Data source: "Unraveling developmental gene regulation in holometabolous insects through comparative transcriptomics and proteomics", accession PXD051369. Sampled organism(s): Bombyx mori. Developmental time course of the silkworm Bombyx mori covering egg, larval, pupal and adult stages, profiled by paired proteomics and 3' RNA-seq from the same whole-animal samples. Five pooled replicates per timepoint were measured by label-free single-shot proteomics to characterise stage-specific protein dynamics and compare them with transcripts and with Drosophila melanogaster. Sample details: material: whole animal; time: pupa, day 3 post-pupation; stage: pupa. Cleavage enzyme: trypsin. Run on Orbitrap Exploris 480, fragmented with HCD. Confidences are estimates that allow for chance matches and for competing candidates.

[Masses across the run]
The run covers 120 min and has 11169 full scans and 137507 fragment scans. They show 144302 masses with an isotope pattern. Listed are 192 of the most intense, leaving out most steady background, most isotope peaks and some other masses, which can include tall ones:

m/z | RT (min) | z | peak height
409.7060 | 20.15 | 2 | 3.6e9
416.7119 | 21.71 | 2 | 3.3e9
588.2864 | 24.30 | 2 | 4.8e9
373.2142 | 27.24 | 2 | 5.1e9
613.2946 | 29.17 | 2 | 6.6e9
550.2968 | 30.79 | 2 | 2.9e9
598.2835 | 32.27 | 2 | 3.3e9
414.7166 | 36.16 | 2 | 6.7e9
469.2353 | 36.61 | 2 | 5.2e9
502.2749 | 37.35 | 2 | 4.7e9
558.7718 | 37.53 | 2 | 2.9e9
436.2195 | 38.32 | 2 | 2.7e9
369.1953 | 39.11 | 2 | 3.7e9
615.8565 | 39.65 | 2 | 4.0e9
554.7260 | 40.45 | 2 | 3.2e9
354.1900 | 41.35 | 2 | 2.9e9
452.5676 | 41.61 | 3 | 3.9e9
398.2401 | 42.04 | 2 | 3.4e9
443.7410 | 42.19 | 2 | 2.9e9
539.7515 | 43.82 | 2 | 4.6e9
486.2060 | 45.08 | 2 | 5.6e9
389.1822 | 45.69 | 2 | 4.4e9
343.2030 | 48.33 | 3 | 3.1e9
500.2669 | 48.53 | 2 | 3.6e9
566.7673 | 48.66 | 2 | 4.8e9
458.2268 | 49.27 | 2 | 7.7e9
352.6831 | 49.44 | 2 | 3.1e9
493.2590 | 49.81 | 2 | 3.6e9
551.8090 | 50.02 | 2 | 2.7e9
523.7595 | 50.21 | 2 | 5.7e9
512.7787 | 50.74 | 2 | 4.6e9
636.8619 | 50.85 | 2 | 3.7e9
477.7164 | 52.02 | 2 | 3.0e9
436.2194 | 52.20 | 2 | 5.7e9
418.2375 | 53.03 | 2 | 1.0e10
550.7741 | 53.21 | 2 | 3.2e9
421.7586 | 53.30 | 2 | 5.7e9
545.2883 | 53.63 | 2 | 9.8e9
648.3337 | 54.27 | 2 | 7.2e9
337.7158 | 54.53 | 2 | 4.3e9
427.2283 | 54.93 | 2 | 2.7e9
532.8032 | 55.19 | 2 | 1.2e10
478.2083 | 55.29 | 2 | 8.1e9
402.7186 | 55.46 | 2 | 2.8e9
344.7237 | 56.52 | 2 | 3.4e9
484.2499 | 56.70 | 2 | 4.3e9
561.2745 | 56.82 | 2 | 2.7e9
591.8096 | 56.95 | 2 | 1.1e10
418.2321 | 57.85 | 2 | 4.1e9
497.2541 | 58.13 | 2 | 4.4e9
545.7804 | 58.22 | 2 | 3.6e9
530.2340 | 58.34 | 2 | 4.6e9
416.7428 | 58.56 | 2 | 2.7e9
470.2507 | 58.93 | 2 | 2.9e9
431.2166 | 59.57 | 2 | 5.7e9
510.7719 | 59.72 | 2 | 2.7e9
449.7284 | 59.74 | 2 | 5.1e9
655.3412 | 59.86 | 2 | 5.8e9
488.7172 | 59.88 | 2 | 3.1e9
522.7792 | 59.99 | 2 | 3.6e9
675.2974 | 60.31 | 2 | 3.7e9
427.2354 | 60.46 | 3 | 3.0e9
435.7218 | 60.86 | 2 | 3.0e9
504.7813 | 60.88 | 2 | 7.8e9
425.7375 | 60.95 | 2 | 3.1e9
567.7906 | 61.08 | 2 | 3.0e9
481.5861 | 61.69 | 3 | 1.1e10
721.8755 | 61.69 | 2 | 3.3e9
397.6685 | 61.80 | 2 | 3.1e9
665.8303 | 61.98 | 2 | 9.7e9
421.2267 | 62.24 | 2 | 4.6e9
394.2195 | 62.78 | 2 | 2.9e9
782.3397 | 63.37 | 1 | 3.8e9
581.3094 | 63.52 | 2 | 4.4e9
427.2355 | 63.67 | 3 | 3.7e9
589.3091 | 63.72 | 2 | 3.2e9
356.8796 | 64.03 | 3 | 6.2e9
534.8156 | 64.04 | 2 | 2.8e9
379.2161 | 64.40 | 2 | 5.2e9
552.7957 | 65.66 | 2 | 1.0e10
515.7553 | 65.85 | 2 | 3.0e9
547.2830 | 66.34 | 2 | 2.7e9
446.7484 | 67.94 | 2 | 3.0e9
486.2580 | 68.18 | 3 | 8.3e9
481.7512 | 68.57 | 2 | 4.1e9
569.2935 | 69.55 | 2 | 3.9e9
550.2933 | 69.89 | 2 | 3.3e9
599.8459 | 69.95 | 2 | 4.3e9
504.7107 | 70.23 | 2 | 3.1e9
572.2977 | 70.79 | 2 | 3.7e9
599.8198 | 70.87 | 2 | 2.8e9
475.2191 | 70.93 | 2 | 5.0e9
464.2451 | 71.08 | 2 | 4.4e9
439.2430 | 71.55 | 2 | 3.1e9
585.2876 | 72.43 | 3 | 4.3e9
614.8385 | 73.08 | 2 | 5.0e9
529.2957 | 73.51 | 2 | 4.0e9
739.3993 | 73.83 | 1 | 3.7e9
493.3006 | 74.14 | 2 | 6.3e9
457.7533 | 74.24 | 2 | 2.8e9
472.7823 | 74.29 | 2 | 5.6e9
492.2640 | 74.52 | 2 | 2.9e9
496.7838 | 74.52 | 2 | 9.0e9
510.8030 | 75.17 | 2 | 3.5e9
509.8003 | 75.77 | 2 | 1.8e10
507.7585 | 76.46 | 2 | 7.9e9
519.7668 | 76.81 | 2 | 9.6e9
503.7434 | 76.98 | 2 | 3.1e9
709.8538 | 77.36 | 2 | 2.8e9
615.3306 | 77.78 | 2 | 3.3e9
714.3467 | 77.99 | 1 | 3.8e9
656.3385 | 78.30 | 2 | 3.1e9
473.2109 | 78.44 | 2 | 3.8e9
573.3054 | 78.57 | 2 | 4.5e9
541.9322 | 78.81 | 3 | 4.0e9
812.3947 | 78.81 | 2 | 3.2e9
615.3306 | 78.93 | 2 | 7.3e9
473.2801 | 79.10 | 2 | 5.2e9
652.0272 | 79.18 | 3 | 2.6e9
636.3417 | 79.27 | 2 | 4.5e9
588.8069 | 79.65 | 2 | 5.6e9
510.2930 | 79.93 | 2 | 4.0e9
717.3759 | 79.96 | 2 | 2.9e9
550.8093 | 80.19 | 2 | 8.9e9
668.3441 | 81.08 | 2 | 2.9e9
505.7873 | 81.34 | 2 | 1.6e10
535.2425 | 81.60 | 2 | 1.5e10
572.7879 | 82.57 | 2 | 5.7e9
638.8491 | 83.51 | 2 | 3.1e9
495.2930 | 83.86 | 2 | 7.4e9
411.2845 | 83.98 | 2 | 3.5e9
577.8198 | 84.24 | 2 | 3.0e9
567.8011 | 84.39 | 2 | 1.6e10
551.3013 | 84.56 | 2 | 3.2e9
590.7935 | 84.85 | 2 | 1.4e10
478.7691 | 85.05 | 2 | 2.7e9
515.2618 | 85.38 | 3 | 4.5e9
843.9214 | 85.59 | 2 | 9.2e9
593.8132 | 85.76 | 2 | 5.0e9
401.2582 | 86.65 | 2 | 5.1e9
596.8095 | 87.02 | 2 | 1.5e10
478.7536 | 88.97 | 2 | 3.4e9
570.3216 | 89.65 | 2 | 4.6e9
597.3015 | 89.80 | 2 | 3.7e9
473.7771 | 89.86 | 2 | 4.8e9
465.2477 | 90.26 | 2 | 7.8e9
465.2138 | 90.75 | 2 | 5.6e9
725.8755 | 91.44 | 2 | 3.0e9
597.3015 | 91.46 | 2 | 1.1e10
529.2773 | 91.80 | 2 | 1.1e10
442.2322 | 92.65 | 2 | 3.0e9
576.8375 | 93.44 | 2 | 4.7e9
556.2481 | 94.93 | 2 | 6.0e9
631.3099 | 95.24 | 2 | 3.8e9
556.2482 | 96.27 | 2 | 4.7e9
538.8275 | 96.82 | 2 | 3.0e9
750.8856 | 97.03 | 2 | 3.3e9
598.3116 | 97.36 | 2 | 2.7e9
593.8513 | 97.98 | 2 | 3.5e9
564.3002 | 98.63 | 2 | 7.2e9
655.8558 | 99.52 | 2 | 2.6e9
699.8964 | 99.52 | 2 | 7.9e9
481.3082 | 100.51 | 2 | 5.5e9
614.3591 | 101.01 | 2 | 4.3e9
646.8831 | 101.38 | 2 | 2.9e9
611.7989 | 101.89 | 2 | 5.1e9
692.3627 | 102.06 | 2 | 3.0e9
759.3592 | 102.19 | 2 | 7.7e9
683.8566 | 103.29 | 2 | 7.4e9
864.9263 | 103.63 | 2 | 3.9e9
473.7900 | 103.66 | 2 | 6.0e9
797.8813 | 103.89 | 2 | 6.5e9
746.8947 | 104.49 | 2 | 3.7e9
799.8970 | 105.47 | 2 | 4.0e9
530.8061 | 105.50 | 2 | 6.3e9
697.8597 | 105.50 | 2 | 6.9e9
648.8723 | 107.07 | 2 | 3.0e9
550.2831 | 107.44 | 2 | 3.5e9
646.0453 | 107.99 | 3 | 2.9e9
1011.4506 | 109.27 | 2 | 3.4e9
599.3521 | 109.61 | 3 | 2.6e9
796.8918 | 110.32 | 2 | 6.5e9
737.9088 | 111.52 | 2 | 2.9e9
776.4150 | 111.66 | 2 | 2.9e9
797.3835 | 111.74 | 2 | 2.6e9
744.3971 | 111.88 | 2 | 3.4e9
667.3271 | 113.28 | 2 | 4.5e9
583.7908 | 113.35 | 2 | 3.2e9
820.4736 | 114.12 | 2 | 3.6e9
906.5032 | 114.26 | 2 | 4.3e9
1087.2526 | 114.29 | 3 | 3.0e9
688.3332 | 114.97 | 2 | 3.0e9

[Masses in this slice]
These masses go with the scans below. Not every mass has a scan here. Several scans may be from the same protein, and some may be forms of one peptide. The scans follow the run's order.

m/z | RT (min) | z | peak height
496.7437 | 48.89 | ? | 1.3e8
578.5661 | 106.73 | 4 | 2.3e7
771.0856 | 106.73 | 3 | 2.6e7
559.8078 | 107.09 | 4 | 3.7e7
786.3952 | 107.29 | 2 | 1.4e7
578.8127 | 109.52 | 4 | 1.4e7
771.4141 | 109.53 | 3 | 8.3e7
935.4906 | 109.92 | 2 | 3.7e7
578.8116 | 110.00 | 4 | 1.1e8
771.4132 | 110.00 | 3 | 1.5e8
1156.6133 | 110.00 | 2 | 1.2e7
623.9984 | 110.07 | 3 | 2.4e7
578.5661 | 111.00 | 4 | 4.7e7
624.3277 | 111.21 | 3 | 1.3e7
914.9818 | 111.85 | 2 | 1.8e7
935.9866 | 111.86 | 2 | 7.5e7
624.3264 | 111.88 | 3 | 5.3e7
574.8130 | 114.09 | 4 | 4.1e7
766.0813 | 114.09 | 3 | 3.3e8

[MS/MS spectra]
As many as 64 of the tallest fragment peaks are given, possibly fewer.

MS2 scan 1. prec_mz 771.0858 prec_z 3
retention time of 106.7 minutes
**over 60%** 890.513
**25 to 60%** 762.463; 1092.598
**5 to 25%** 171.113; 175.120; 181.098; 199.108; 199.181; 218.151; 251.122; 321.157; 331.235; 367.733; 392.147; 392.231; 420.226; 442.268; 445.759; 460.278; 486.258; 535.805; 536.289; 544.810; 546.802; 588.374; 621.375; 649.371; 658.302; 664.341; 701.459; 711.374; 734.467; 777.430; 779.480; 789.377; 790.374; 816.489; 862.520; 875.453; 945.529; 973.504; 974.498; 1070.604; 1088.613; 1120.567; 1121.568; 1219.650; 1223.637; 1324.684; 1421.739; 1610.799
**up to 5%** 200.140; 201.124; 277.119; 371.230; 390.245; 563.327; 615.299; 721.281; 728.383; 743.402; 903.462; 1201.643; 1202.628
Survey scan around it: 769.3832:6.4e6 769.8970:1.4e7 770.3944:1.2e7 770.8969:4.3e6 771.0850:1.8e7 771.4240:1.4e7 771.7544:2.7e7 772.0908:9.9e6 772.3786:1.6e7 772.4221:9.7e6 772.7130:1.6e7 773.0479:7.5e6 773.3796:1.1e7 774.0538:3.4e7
Proposed peptide: (+57.02)-LLDHILQPTMFEDIKEIAK
Match confidence: 0.85
Other candidates: another sequence or form, 0.15
Protein: Sex-specific storage-protein 1 (SP1, P09179)
Marked peaks:
  890.513 b7+
  1092.598 y9+
  945.529 y8+
  1223.637 y10+
  171.113 b1+
  816.489 y7+
  1070.604 b9-H2O+
  649.371 b5+
  536.289 b4+
  588.374 y5+
  218.151 y2+
  181.098 PT-H2O internal
  199.108 PT internal
  621.375 a5+
  862.520 a7+
  701.459 y6+
  1219.650 b10+
  445.759 b7++
  1088.613 b9+
  460.278 y4+
  392.147 FED internal
  711.374 y12++
  442.268 y4-H2O+
  546.802 y9++
  1421.739 y12+
  1324.684 y11+
  544.810 b9++
  331.235 y3+
  535.805 b9-H2O++
  486.258 EDIK internal
  1610.799 b13+
  371.230 a3+
  1202.628 b10-NH3+
  200.140 y2-H2O+
  277.119 FE internal
  201.124 y2-NH3+
  1201.643 b10-H2O+

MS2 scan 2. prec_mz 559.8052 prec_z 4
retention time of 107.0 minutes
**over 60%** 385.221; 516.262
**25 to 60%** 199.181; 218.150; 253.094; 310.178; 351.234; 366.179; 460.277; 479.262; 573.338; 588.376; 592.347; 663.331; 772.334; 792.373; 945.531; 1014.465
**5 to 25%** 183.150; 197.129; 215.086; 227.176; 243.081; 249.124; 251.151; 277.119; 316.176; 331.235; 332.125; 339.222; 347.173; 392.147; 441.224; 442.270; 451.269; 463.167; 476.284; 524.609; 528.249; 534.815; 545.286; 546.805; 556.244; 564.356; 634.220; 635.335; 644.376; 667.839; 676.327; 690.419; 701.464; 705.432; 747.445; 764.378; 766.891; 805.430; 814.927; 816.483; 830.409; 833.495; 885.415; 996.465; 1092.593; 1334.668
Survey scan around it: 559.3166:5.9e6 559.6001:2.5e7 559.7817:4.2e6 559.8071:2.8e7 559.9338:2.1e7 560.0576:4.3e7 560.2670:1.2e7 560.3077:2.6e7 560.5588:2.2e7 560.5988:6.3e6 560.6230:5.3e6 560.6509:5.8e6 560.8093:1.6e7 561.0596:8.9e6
Compared with scan 1, the neutral mass is about 75.04 Da lighter. Recurring here: scan 1's y3+, y4+, y5+, y6+, y7+, y8+, y9+ and y9++.
Proposed peptide: LLDHILQPT(-18.01)MFEDIKEIAK
Match confidence: 0.85
Other candidates: another sequence or form, 0.15
Protein: Sex-specific storage-protein 1 (SP1, P09179)
Marked peaks:
  479.262 b4+
  366.179 LDH internal
  199.181 a2+
  592.347 b5+
  588.376 y5+
  945.531 y8+
  218.150 y2+
  351.234 y6++
  460.277 y4+
  816.483 y7+
  451.269 a4+
  1092.593 y9+
  833.495 b7+
  705.432 b6+
  701.464 y6+
  546.805 y9++
  564.356 a5+
  442.270 y4-H2O+
  392.147 FED internal
  331.235 y3+
  227.176 b2+

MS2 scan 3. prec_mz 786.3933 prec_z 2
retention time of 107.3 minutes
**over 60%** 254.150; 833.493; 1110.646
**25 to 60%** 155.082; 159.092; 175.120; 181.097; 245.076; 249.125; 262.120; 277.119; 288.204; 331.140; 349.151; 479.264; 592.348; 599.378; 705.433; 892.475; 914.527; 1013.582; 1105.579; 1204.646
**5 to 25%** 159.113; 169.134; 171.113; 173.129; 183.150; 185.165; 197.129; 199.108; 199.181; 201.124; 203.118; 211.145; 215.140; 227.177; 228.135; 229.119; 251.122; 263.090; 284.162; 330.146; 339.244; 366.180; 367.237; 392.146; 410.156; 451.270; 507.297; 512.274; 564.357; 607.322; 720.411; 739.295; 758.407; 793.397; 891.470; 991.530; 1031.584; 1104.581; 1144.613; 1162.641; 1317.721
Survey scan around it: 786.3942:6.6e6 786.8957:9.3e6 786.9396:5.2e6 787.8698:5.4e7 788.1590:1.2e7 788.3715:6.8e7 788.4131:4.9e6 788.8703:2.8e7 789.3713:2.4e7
Against scan 2, the neutral mass is about 664.42 Da lighter. Shared peaks include scan 2's b2+, b4+, b5+, b6+ and b7+.
Proposed peptide: LLDHILQPTMFED
Match confidence: 0.99
Protein: Sex-specific storage-protein 1 (SP1, P09179)
Marked peaks:
  833.493 b7+
  592.348 b5+
  245.076 y2-H2O+
  479.264 b4+
  705.433 b6+
  1013.582 b9-H2O+
  564.357 a5+
  199.181 a2+
  739.295 y6+
  366.180 LDH internal
  1031.584 b9+
  227.177 b2+
  1162.641 b10+
  451.270 a4+
  410.156 y3+
  507.297 b9-H2O++
  392.146 y3-H2O+
  1144.613 b10-H2O+
  263.090 y2+

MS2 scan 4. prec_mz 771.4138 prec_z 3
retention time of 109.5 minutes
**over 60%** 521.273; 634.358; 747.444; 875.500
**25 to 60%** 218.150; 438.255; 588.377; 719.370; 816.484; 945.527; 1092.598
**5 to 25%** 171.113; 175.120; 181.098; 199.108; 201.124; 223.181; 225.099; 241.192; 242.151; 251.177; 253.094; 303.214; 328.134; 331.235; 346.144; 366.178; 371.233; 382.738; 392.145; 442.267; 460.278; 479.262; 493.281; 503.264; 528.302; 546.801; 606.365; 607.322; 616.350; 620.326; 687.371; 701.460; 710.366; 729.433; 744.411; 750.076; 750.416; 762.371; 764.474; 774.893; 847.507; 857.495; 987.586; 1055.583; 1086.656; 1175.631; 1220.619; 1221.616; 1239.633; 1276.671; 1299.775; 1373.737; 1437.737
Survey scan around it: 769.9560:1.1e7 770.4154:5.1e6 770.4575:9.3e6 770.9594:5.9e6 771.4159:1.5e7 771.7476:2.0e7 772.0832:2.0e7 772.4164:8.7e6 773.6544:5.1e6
Relative to scan 1, this peptide measures about 0.98 Da heavier. Recurring here: scan 1's y3+, y4+, y5+, y6+, y7+, y8+, y9+ and y9++.
Proposed peptide: (+42.01)-LLDHILQPTM(+15.99)FEDIKEIAK
Match confidence: 0.85
Other candidates: another sequence or form, 0.15
Protein: Sex-specific storage-protein 1 (SP1, P09179)
Marked peaks:
  875.500 b7+
  521.273 b4+
  634.358 b5+
  747.444 b6+
  1092.598 y9+
  719.370 y12++
  218.150 y2+
  816.484 y7+
  945.527 y8+
  438.255 b7++
  588.377 y5+
  241.192 a2+
  171.113 PT-CO internal
  1175.631 y10-CH4SO+
  701.460 y6+
  687.371 y12-CH4SO++
  242.151 LQ internal
  366.178 LDH internal
  493.281 a4+
  253.094 DH internal
  181.098 PT-H2O internal
  1239.633 y10+
  460.278 y4+
  503.264 b4-H2O+
  1437.737 y12+
  857.495 b7-H2O+
  331.235 y3+
  616.350 b5-H2O+
  251.177 b2-H2O+
  1373.737 y12-CH4SO+
  729.433 b6-H2O+
  199.108 PT internal
  750.416 parent-CH4SO+++ M+1
  606.365 a5+
  774.893 y13-NH3++
  328.134 PTM(+15.99)-H2O internal
  442.267 y4-H2O+
  1055.583 b9-H2O+
  479.262 LDHI internal
  620.326 y10++
  346.144 PTM(+15.99) internal
  528.302 b9-H2O++
  1221.616 y10-H2O+
  710.366 y12-H2O++
  847.507 a7+
  750.076 parent-CH4SO+++
  225.099 DH-CO internal
  392.145 FED internal
  371.233 IKE internal
  546.801 y9++
  201.124 y2-NH3+

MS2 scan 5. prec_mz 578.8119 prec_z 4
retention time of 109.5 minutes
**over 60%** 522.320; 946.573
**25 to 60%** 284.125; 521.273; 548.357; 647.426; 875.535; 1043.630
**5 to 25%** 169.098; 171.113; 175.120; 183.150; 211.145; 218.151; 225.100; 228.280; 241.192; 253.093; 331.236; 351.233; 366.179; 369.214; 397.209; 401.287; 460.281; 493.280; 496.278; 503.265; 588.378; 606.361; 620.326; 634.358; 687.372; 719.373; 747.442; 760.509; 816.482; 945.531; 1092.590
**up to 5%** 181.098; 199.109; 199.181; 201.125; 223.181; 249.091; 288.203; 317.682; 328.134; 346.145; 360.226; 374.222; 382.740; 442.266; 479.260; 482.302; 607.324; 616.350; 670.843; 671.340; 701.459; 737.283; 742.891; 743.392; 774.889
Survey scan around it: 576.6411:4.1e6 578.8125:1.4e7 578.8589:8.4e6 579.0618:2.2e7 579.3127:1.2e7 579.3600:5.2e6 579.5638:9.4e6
Same neutral mass as scan 4, in a different charge state and at about the same time. Shared peaks include that scan's y4+, y5+, y6+, y7+, y8+, y9+, y10++ and y12++.
Proposed peptide: (+42.01)-LLDHILQPTM(+15.99)FEDIKEIAK
Match confidence: 0.80
Other candidates: another sequence or form, 0.20
Protein: Sex-specific storage-protein 1 (SP1, P09179), if the peptide is right
Marked peaks:
  521.273 b4+
  634.358 b5+
  747.442 b6+
  218.151 y2+
  588.378 y5+
  493.280 a4+
  687.372 y12-CH4SO++
  1092.590 y9+
  719.373 y12++
  366.179 LDH internal
  351.233 y6++
  816.482 y7+
  945.531 y8+
  460.281 y4+
  241.192 a2+
  620.326 y10++
  503.265 b4-H2O+
  331.236 y3+
  606.361 a5+
  774.889 y13-NH3++
  317.682 b5++
  701.459 y6+
  479.260 LDHI internal
  671.340 y11++ M+1
  374.222 b6++
  737.283 PTM(+15.99)FED internal
  201.125 y2-NH3+
  442.266 y4-H2O+
  328.134 PTM(+15.99)-H2O internal
  670.843 y11++
  346.145 PTM(+15.99) internal
  616.350 b5-H2O+

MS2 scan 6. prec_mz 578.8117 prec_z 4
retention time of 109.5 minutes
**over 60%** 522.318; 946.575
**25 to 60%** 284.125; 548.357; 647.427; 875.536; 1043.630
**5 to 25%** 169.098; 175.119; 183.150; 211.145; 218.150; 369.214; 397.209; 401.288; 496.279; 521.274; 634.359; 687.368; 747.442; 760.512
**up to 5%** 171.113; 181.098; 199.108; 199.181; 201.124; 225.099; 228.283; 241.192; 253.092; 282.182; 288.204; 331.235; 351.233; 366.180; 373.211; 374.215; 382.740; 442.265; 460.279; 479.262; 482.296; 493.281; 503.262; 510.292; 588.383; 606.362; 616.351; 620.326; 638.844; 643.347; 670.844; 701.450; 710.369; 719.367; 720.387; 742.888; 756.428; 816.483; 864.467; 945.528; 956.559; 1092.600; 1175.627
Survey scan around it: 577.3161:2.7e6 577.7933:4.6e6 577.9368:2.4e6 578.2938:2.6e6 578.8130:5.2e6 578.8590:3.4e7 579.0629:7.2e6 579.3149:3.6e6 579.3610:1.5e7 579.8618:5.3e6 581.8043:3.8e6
Proposed peptide: (+42.01)-LLDHILQPTM(+15.99)FEDIKEIAK
Match confidence: 0.40
Other candidates: another sequence or form, 0.60
Protein: Sex-specific storage-protein 1 (SP1, P09179), if the peptide is right
Marked peaks:
  521.274 b4+
  634.359 b5+
  747.442 b6+
  687.368 y12-CH4SO++
  218.150 y2+
  1092.600 y9+
  588.383 y5+
  351.233 y6++
  719.367 y12++
  493.281 a4+
  945.528 y8+
  816.483 y7+
  620.326 y10++
  241.192 a2+
  460.279 y4+
  331.235 y3+
  606.362 a5+
  616.351 b5-H2O+
  701.450 y6+
  670.844 y11++
  638.844 y11-CH4SO++
  442.265 y4-H2O+
  503.262 b4-H2O+
  710.369 y12-H2O++
  1175.627 y10-CH4SO+
  201.124 y2-NH3+

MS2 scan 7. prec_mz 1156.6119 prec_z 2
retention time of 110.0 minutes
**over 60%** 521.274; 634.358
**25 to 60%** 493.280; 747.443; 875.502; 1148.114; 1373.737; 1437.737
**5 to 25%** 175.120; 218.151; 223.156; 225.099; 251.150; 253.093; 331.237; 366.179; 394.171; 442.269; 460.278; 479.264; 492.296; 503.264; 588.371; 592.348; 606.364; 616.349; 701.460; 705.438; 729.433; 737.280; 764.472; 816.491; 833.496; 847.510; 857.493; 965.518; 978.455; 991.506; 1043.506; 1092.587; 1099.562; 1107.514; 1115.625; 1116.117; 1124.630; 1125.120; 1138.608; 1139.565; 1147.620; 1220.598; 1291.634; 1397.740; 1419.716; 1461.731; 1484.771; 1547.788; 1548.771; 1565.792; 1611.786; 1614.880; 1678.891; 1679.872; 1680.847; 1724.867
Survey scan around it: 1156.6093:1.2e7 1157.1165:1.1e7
The same neutral mass as scan 4, in a different charge state. Recurring here: scan 4's y2+, y3+, y4+, y5+, y6+, y7+, y9+ and y12+.
Proposed peptide: (+42.01)-LLDHILQPTM(+15.99)FEDIKEIAK
Match confidence: 0.80
Other candidates: another sequence or form, 0.20
Protein: Sex-specific storage-protein 1 (SP1, P09179), if the peptide is right
Marked peaks:
  521.274 b4+
  634.358 b5+
  875.502 b7+
  747.443 b6+
  1437.737 y12+
  1373.737 y12-CH4SO+
  1148.114 parent-NH3++
  493.280 a4+
  1678.891 y14+
  1147.620 parent-H2O++
  503.264 b4-H2O+
  606.364 a5+
  1614.880 y14-CH4SO+
  588.371 y5+
  701.460 y6+
  1548.771 y13-NH3+
  616.349 b5-H2O+
  1092.587 y9+
  460.278 y4+
  857.493 b7-H2O+
  479.264 LDHI internal
  366.179 LDH internal
  729.433 b6-H2O+
  225.099 DH-CO internal
  331.237 y3+
  737.280 PTM(+15.99)FED internal
  1565.792 y13+
  442.269 y4-H2O+
  253.093 DH internal
  991.506 b16++
  1611.786 b13+
  847.510 a7+
  251.150 HI internal
  1547.788 y13-H2O+
  816.491 y7+
  218.151 y2+
  492.296 HILQ internal
  1724.867 b14+
  223.156 HI-CO internal
  1419.716 y12-H2O+

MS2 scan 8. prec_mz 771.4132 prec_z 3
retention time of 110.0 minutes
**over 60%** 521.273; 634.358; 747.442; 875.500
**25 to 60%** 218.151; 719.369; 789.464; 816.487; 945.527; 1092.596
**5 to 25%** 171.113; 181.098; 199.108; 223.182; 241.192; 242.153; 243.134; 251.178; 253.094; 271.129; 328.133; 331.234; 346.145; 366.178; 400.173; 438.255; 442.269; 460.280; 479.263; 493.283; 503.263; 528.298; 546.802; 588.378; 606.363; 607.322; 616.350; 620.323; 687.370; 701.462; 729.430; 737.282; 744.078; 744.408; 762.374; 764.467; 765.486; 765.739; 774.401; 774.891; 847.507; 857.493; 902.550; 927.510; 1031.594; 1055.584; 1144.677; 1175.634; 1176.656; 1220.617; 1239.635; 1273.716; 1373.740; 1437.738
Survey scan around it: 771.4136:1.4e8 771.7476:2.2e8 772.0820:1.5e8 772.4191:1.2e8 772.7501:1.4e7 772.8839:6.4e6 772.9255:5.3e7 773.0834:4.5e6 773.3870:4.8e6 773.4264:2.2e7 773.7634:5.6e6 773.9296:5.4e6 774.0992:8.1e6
The same precursor as scan 4. Recurring here: that scan's y7+, y8+, y9+, y9++, y10+, y10++, y12+ and y12++.
Proposed peptide: (+42.01)-LLDHILQPTM(+15.99)FEDIKEIAK
Match confidence: 0.85
Other candidates: another sequence or form, 0.15
Protein: Sex-specific storage-protein 1 (SP1, P09179)
Marked peaks:
  875.500 b7+
  521.273 b4+
  634.358 b5+
  747.442 b6+
  1092.596 y9+
  218.151 y2+
  816.487 y7+
  719.369 y12++
  945.527 y8+
  438.255 b7++
  588.378 y5+
  241.192 a2+
  366.178 LDH internal
  701.462 y6+
  687.370 y12-CH4SO++
  171.113 PT-CO internal
  857.493 b7-H2O+
  1239.635 y10+
  181.098 PT-H2O internal
  503.263 b4-H2O+
  460.280 y4+
  1175.634 y10-CH4SO+
  1437.738 y12+
  331.234 y3+
  243.134 EI internal
  253.094 DH internal
  616.350 b5-H2O+
  1373.740 y12-CH4SO+
  729.430 b6-H2O+
  774.891 y13-NH3++
  328.133 PTM(+15.99)-H2O internal
  251.178 b2-H2O+
  346.145 PTM(+15.99) internal
  1055.584 b9-H2O+
  606.363 a5+
  620.323 y10++
  479.263 LDHI internal
  442.269 y4-H2O+
  546.802 y9++
  737.282 PTM(+15.99)FED internal
  847.507 a7+
  199.108 PT internal
  242.153 LQ internal
  927.510 y8-H2O+
  765.739 parent-NH3+++
  528.298 b9-H2O++
  774.401 y13-H2O++

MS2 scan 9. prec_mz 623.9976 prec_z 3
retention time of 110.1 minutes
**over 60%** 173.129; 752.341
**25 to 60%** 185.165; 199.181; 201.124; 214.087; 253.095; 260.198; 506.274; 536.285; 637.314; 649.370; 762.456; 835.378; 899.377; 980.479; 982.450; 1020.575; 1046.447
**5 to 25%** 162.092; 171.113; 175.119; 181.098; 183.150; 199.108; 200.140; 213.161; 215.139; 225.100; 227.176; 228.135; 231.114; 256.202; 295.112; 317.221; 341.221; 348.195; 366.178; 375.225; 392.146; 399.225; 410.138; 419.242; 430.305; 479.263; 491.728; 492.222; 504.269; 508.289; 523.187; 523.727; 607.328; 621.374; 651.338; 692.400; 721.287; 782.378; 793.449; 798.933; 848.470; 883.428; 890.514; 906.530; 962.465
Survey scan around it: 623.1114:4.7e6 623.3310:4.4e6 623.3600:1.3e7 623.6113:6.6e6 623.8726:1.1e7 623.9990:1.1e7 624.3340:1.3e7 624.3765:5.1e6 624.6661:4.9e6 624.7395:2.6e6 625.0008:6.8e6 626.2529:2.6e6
Relative to scan 1, this peptide measures about 441.26 Da lighter. The peaks in common include scan 1's b1+, b4+, b5+ and b7+. Shifted by that mass: scan 1's y6+ to 260.198 (y2+ here), y7+ to 375.225 (y3+ here), y8+ to 504.269 (y4+ here), y9+ to 651.338 (y5+ here), y10+ to 782.378 (y6+ here).
Proposed peptide: (+57.02)-LLDHILQPTMFEDIK
Match confidence: 0.60
Other candidates: LLDH(+57.02)ILQPTMFEDIK, 0.10; another sequence or form, 0.30
Protein: Sex-specific storage-protein 1 (SP1, P09179), if the peptide is right
Marked peaks for the leading candidate:
  536.285 b4+
  980.479 y8+
  649.370 b5+
  762.456 b6+
  260.198 y2+
  366.178 LDH internal
  782.378 y6+
  651.338 y5+
  256.202 a2+
  890.514 b7+
  171.113 b1+
  883.428 y7+
  721.287 PTMFED internal
  392.146 FED internal
  508.289 a4+
  479.263 LDHI internal
  621.374 a5+
  523.187 MFED internal
  504.269 y4+
  399.225 b3+
  962.465 y8-H2O+
  375.225 y3+

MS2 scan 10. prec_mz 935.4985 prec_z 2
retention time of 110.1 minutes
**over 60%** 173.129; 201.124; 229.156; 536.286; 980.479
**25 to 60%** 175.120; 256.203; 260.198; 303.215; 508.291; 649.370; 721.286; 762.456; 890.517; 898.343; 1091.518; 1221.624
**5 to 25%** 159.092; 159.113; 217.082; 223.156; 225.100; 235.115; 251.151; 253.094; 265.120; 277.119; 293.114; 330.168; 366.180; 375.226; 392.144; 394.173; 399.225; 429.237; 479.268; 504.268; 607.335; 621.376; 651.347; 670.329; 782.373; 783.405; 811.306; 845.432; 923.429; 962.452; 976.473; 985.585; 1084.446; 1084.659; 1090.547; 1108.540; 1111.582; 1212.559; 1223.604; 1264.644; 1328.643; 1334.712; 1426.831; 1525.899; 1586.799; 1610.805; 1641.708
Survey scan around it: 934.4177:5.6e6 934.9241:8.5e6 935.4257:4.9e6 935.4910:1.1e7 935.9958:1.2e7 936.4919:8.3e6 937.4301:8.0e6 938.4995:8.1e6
Compared with scan 1, this peptide measures about 441.25 Da lighter. Shared peaks include scan 1's b4+, b5+, b7+ and b13+. Moved by the same mass: that scan's y7+ to 375.226 (y3+ here), y8+ to 504.268 (y4+ here), y10+ to 782.373 (y6+ here), y12+ to 980.479 (y8+ here).
Proposed peptide: (+57.02)-LLDHILQPTMFEDIK
Match confidence: 0.70
Other candidates: another sequence or form, 0.30
Protein: Sex-specific storage-protein 1 (SP1, P09179), if the peptide is right
Marked peaks:
  536.286 b4+
  980.479 y8+
  890.517 b7+
  649.370 b5+
  1221.624 y10+
  260.198 y2+
  256.203 a2+
  762.456 b6+
  721.286 PTMFED internal
  508.291 a4+
  1091.518 y9-NH3+
  366.180 LDH internal
  399.225 b3+
  621.376 a5+
  1334.712 y11+
  1610.805 b13+
  375.226 y3+
  1108.540 y9+
  1586.799 y13+
  392.144 FED internal
  504.268 y4+
  782.373 y6+

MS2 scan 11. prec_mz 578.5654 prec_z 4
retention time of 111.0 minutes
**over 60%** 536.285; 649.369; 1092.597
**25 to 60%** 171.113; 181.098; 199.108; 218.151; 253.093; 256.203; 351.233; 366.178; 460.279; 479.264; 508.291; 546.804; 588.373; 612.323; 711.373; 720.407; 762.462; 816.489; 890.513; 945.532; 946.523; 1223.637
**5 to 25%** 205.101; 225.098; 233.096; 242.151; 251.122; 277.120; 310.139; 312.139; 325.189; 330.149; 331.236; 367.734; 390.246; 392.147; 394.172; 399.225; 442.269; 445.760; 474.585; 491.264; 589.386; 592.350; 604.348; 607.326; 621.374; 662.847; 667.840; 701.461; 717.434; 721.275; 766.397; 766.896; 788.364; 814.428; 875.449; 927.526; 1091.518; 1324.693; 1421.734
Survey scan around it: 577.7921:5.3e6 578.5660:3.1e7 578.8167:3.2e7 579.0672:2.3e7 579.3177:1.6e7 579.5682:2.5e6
The same neutral mass as scan 1, in a different charge state, but 4 min later. Recurring here: scan 1's y7+, y8+, y9+, y9++, y10+, y11+, y12+ and y12++.
Proposed peptide: (+57.02)-LLDHILQPTMFEDIKEIAK
Match confidence: 0.70
Other candidates: LLDH(+57.02)ILQPTMFEDIKEIAK, 0.10; another sequence or form, 0.20
Protein: Sex-specific storage-protein 1 (SP1, P09179)
Marked peaks for the leading candidate:
  536.285 b4+
  649.369 b5+
  1092.597 y9+
  762.462 b6+
  711.373 y12++
  256.203 a2+
  171.113 b1+
  366.178 LDH internal
  945.532 y8+
  199.108 PT internal
  218.151 y2+
  816.489 y7+
  181.098 PT-H2O internal
  546.804 y9++
  588.373 y5+
  253.093 DH internal
  1223.637 y10+
  351.233 y6++
  479.264 LDHI internal
  460.279 y4+
  508.291 a4+
  890.513 b7+
  612.323 y10++
  701.461 y6+
  662.847 y11++
  766.896 y13-NH3++
  312.139 PTM-H2O internal
  621.374 a5+
  205.101 TM-CO internal
  1324.693 y11+
  399.225 b3+
  442.269 y4-H2O+
  225.098 DH-CO internal
  325.189 b5++
  331.236 y3+
  474.585 y12+++
  392.147 FED internal
  242.151 LQ internal
  766.397 y13-H2O++
  330.149 PTM internal
  445.760 b7++
  1421.734 y12+
  277.120 FE internal
  927.526 y8-H2O+
  233.096 TM internal

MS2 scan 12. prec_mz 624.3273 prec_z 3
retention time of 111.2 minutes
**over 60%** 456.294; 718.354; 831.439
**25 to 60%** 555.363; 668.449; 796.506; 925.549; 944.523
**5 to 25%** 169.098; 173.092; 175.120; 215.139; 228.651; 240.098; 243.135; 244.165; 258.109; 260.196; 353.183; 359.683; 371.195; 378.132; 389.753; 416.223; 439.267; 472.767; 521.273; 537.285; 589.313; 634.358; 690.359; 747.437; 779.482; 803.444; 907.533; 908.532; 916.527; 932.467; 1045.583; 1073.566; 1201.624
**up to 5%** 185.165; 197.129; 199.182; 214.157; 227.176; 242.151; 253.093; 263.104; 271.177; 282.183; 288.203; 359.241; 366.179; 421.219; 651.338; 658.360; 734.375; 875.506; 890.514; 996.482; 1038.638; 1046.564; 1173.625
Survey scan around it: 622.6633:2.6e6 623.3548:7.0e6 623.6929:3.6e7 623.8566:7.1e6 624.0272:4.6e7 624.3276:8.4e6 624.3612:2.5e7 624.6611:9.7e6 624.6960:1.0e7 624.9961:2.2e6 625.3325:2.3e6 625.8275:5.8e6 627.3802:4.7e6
Proposed peptide: (+42.01)-LLDHILQPTM(+15.99)FEDIK
Match confidence: 0.30
Other candidates: another sequence or form, 0.70
Protein: Sex-specific storage-protein 1 (SP1, P09179), if the peptide is right
Marked peaks:
  521.273 b4+
  634.358 b5+
  260.196 y2+
  747.437 b6+
  651.338 y5+
  1173.625 y10-CH4SO+
  996.482 y8+
  875.506 b7+
  734.375 y6-CH4SO+

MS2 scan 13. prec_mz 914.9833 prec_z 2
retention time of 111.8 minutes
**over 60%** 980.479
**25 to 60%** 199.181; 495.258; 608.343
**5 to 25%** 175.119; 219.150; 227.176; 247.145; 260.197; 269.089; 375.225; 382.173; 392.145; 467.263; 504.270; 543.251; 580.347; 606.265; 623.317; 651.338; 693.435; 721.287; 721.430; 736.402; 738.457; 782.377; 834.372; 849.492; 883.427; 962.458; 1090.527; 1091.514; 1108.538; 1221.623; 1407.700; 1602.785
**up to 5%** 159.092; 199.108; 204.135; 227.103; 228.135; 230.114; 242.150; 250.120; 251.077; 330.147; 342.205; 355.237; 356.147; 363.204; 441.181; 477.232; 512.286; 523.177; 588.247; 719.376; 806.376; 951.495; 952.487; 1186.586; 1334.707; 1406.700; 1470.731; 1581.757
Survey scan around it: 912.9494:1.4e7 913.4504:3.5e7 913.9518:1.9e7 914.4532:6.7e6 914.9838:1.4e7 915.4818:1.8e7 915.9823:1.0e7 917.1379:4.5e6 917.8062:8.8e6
Proposed peptide: LLDH(+15.99)ILQPTMFEDIK
Match confidence: 0.90
Protein: Sex-specific storage-protein 1 (SP1, P09179)
Marked peaks:
  980.479 y8+
  495.258 b4+
  608.343 b5+
  199.181 a2+
  721.287 PTMFED internal
  580.347 a5+
  1091.514 y9-NH3+
  382.173 LDH(+15.99) internal
  721.430 b6+
  227.176 b2+
  1221.623 y10+
  849.492 b7+
  260.197 y2+
  651.338 y5+
  1108.538 y9+
  504.270 y4+
  782.377 y6+
  1090.527 y9-H2O+
  467.263 a4+
  375.225 y3+
  269.089 DH(+15.99) internal
  693.435 a6+
  883.427 y7+
  606.265 PTMFE internal
  392.145 FED internal
  1602.785 y13+
  342.205 b3+
  1334.707 y11+
  199.108 PT internal
  1470.731 y12-NH3+
  330.147 PTM internal
  242.150 LQ internal
  355.237 ILQ internal

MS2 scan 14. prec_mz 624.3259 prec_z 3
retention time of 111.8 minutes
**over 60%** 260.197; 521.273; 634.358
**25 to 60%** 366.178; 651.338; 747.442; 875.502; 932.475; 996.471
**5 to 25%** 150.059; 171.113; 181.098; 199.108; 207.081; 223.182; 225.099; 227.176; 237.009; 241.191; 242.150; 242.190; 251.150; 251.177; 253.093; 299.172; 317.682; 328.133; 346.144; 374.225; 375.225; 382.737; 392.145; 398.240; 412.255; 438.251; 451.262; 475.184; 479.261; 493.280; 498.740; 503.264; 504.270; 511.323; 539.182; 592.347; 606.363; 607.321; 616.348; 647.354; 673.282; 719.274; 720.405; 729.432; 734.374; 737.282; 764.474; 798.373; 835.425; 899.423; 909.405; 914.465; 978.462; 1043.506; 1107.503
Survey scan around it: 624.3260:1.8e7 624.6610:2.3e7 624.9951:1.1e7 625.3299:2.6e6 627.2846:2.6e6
Compared with scan 13, the neutral mass is about 42.00 Da heavier. Recurring here: that scan's y2+, y3+, y4+ and y5+.
Proposed peptide: (+42.01)-LLDHILQPTM(+15.99)FEDIK
Match confidence: 0.55
Other candidates: another sequence or form, 0.45
Protein: Sex-specific storage-protein 1 (SP1, P09179), if the peptide is right
Marked peaks:
  521.273 b4+
  634.358 b5+
  260.197 y2+
  747.442 b6+
  932.475 y8-CH4SO+
  996.471 y8+
  875.502 b7+
  366.178 LDH internal
  651.338 y5+
  798.373 y6+
  493.280 a4+
  241.191 a2+
  737.282 PTM(+15.99)FED internal
  253.093 DH internal
  734.374 y6-CH4SO+
  504.270 y4+
  503.264 b4-H2O+
  606.363 a5+
  616.348 b5-H2O+
  498.740 y8++
  392.145 FED internal
  317.682 b5++
  479.261 LDHI internal
  899.423 y7+
  171.113 PT-CO internal
  375.225 y3+
  835.425 y7-CH4SO+
  539.182 M(+15.99)FED internal
  438.251 b7++
  225.099 DH-CO internal
  978.462 y8-H2O+
  374.225 b6++
  242.150 LQ internal
  181.098 PT-H2O internal
  328.133 PTM(+15.99)-H2O internal
  251.177 b2-H2O+
  199.108 PT internal
  1107.503 y9-NH3+
  346.144 PTM(+15.99) internal
  227.176 IL internal
  729.432 b6-H2O+
  251.150 HI internal

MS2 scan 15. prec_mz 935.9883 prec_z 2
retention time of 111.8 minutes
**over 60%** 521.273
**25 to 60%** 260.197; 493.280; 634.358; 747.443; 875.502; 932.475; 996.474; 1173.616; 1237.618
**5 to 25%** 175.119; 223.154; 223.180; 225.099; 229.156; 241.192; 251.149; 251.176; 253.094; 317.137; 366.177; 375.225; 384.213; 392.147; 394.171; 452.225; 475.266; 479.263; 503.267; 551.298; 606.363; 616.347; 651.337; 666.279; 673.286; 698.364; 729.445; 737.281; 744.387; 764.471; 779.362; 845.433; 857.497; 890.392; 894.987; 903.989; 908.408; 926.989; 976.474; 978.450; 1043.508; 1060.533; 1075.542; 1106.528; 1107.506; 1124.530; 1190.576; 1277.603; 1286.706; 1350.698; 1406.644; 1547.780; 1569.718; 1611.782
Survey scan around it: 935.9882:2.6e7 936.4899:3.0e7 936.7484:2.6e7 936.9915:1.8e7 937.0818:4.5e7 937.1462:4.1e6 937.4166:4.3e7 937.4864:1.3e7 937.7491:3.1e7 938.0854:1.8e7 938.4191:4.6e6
Against scan 13, the neutral mass is about 42.01 Da heavier. Shared peaks include that scan's y2+, y3+ and y5+. Shifted by that mass: that scan's b3+ to 384.213.
Proposed peptide: (+42.01)-LLDHILQPTM(+15.99)FEDIK
Match confidence: 0.85
Other candidates: another sequence or form, 0.15
Protein: Sex-specific storage-protein 1 (SP1, P09179)
Marked peaks:
  521.273 b4+
  634.358 b5+
  996.474 y8+
  932.475 y8-CH4SO+
  875.502 b7+
  1237.618 y10+
  747.443 b6+
  1173.616 y10-CH4SO+
  260.197 y2+
  493.280 a4+
  737.281 PTM(+15.99)FED internal
  503.267 b4-H2O+
  1107.506 y9-NH3+
  606.363 a5+
  903.989 parent-CH4SO++
  616.347 b5-H2O+
  253.094 DH internal
  366.177 LDH internal
  1350.698 y11+
  1286.706 y11-CH4SO+
  225.099 DH-CO internal
  1124.530 y9+
  241.192 a2+
  375.225 y3+
  651.337 y5+
  857.497 b7-H2O+
  223.154 HI-CO internal
  926.989 parent-H2O++
  1611.782 b13+
  744.387 y12++
  251.176 b2-H2O+
  1060.533 y9-CH4SO+
  251.149 HI internal
  384.213 b3+
  479.263 LDHI internal
  392.147 FED internal
  1106.528 y9-H2O+
  1547.780 b13-CH4SO+

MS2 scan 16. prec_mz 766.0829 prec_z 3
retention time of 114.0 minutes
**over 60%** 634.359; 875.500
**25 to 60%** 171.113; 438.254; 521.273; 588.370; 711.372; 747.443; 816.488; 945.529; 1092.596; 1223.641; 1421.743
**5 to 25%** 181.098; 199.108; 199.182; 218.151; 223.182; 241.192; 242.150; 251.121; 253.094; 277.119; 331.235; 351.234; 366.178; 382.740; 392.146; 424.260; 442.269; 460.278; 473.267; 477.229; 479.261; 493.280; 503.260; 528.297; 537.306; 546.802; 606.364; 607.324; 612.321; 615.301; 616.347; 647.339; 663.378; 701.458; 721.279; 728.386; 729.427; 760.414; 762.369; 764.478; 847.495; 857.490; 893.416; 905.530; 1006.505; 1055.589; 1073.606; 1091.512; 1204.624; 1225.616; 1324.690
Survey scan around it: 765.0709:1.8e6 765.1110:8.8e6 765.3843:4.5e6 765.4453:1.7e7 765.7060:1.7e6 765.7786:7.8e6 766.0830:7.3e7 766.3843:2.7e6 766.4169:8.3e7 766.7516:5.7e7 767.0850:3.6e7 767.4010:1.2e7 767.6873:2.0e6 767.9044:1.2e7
Compared with scan 1, this peptide measures about 15.01 Da lighter. The peaks in common include scan 1's y7+, y8+, y9+, y9++, y10+, y11+, y12+ and y12++. Moved by the same mass, divided by the ion's charge: scan 1's b4+ to 521.273, b5+ to 634.359, b7+ to 875.500, b7++ to 438.254, b9+ to 1073.606.
Proposed peptide: (+42.01)-LLDHILQPTMFEDIKEIAK
Match confidence: 0.85
Other candidates: another sequence or form, 0.15
Protein: Sex-specific storage-protein 1 (SP1, P09179)
Marked peaks:
  875.500 b7+
  634.359 b5+
  521.273 b4+
  747.443 b6+
  1092.596 y9+
  945.529 y8+
  1223.641 y10+
  438.254 b7++
  1421.743 y12+
  171.113 PT-CO internal
  711.372 y12++
  816.488 y7+
  588.370 y5+
  218.151 y2+
  181.098 PT-H2O internal
  701.458 y6+
  241.192 a2+
  1055.589 b9-H2O+
  199.108 PT internal
  857.490 b7-H2O+
  366.178 LDH internal
  493.280 a4+
  460.278 y4+
  1324.690 y11+
  528.297 b9-H2O++
  546.802 y9++
  606.364 a5+
  253.094 DH internal
  392.146 FED internal
  616.347 b5-H2O+
  331.235 y3+
  503.260 b4-H2O+
  537.306 b9++
  442.269 y4-H2O+
  1073.606 b9+
  729.427 b6-H2O+
  612.321 y10++
  760.414 parent-NH3+++
  479.261 LDHI internal
  242.150 LQ internal
  473.267 y8++
  351.234 y6++
  277.119 FE internal

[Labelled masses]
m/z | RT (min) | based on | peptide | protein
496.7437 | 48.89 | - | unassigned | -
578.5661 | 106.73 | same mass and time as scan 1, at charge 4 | (+57.02)-LLDHILQPTMFEDIKEIAK | SP1
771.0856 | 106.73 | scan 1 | (+57.02)-LLDHILQPTMFEDIKEIAK | SP1
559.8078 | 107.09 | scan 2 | LLDHILQPT(-18.01)MFEDIKEIAK | SP1
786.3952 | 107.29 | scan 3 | LLDHILQPTMFED | SP1
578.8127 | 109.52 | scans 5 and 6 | (+42.01)-LLDHILQPTM(+15.99)FEDIKEIAK (uncertain) | SP1, if the peptide is right
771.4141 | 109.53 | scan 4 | (+42.01)-LLDHILQPTM(+15.99)FEDIKEIAK | SP1
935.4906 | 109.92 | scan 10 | (+57.02)-LLDHILQPTMFEDIK (uncertain) | SP1, if the peptide is right
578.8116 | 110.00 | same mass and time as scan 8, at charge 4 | (+42.01)-LLDHILQPTM(+15.99)FEDIKEIAK | SP1
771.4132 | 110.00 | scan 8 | (+42.01)-LLDHILQPTM(+15.99)FEDIKEIAK | SP1
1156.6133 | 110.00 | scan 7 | (+42.01)-LLDHILQPTM(+15.99)FEDIKEIAK (uncertain) | SP1, if the peptide is right
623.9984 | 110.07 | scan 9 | (+57.02)-LLDHILQPTMFEDIK (uncertain) | SP1, if the peptide is right
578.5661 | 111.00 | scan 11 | (+57.02)-LLDHILQPTMFEDIKEIAK (site uncertain) | SP1
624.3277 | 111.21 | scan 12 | (+42.01)-LLDHILQPTM(+15.99)FEDIK (only a guess) | SP1, if the peptide is right
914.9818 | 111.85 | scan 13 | LLDH(+15.99)ILQPTMFEDIK | SP1
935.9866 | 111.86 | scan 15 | (+42.01)-LLDHILQPTM(+15.99)FEDIK | SP1
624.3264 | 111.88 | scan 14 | (+42.01)-LLDHILQPTM(+15.99)FEDIK (uncertain) | SP1, if the peptide is right
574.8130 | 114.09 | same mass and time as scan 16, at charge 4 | (+42.01)-LLDHILQPTMFEDIKEIAK | SP1
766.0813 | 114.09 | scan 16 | (+42.01)-LLDHILQPTMFEDIKEIAK | SP1

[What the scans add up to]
- Scans 1, 2, 3, 4, 8, 11, 13, 15 and 16: 3 peptides of Sex-specific storage-protein 1 (SP1, P09179). These scans cover residues 47-65 of its 747 residues. Scans 5, 6, 7, 9, 10, 12 and 14 may belong here too.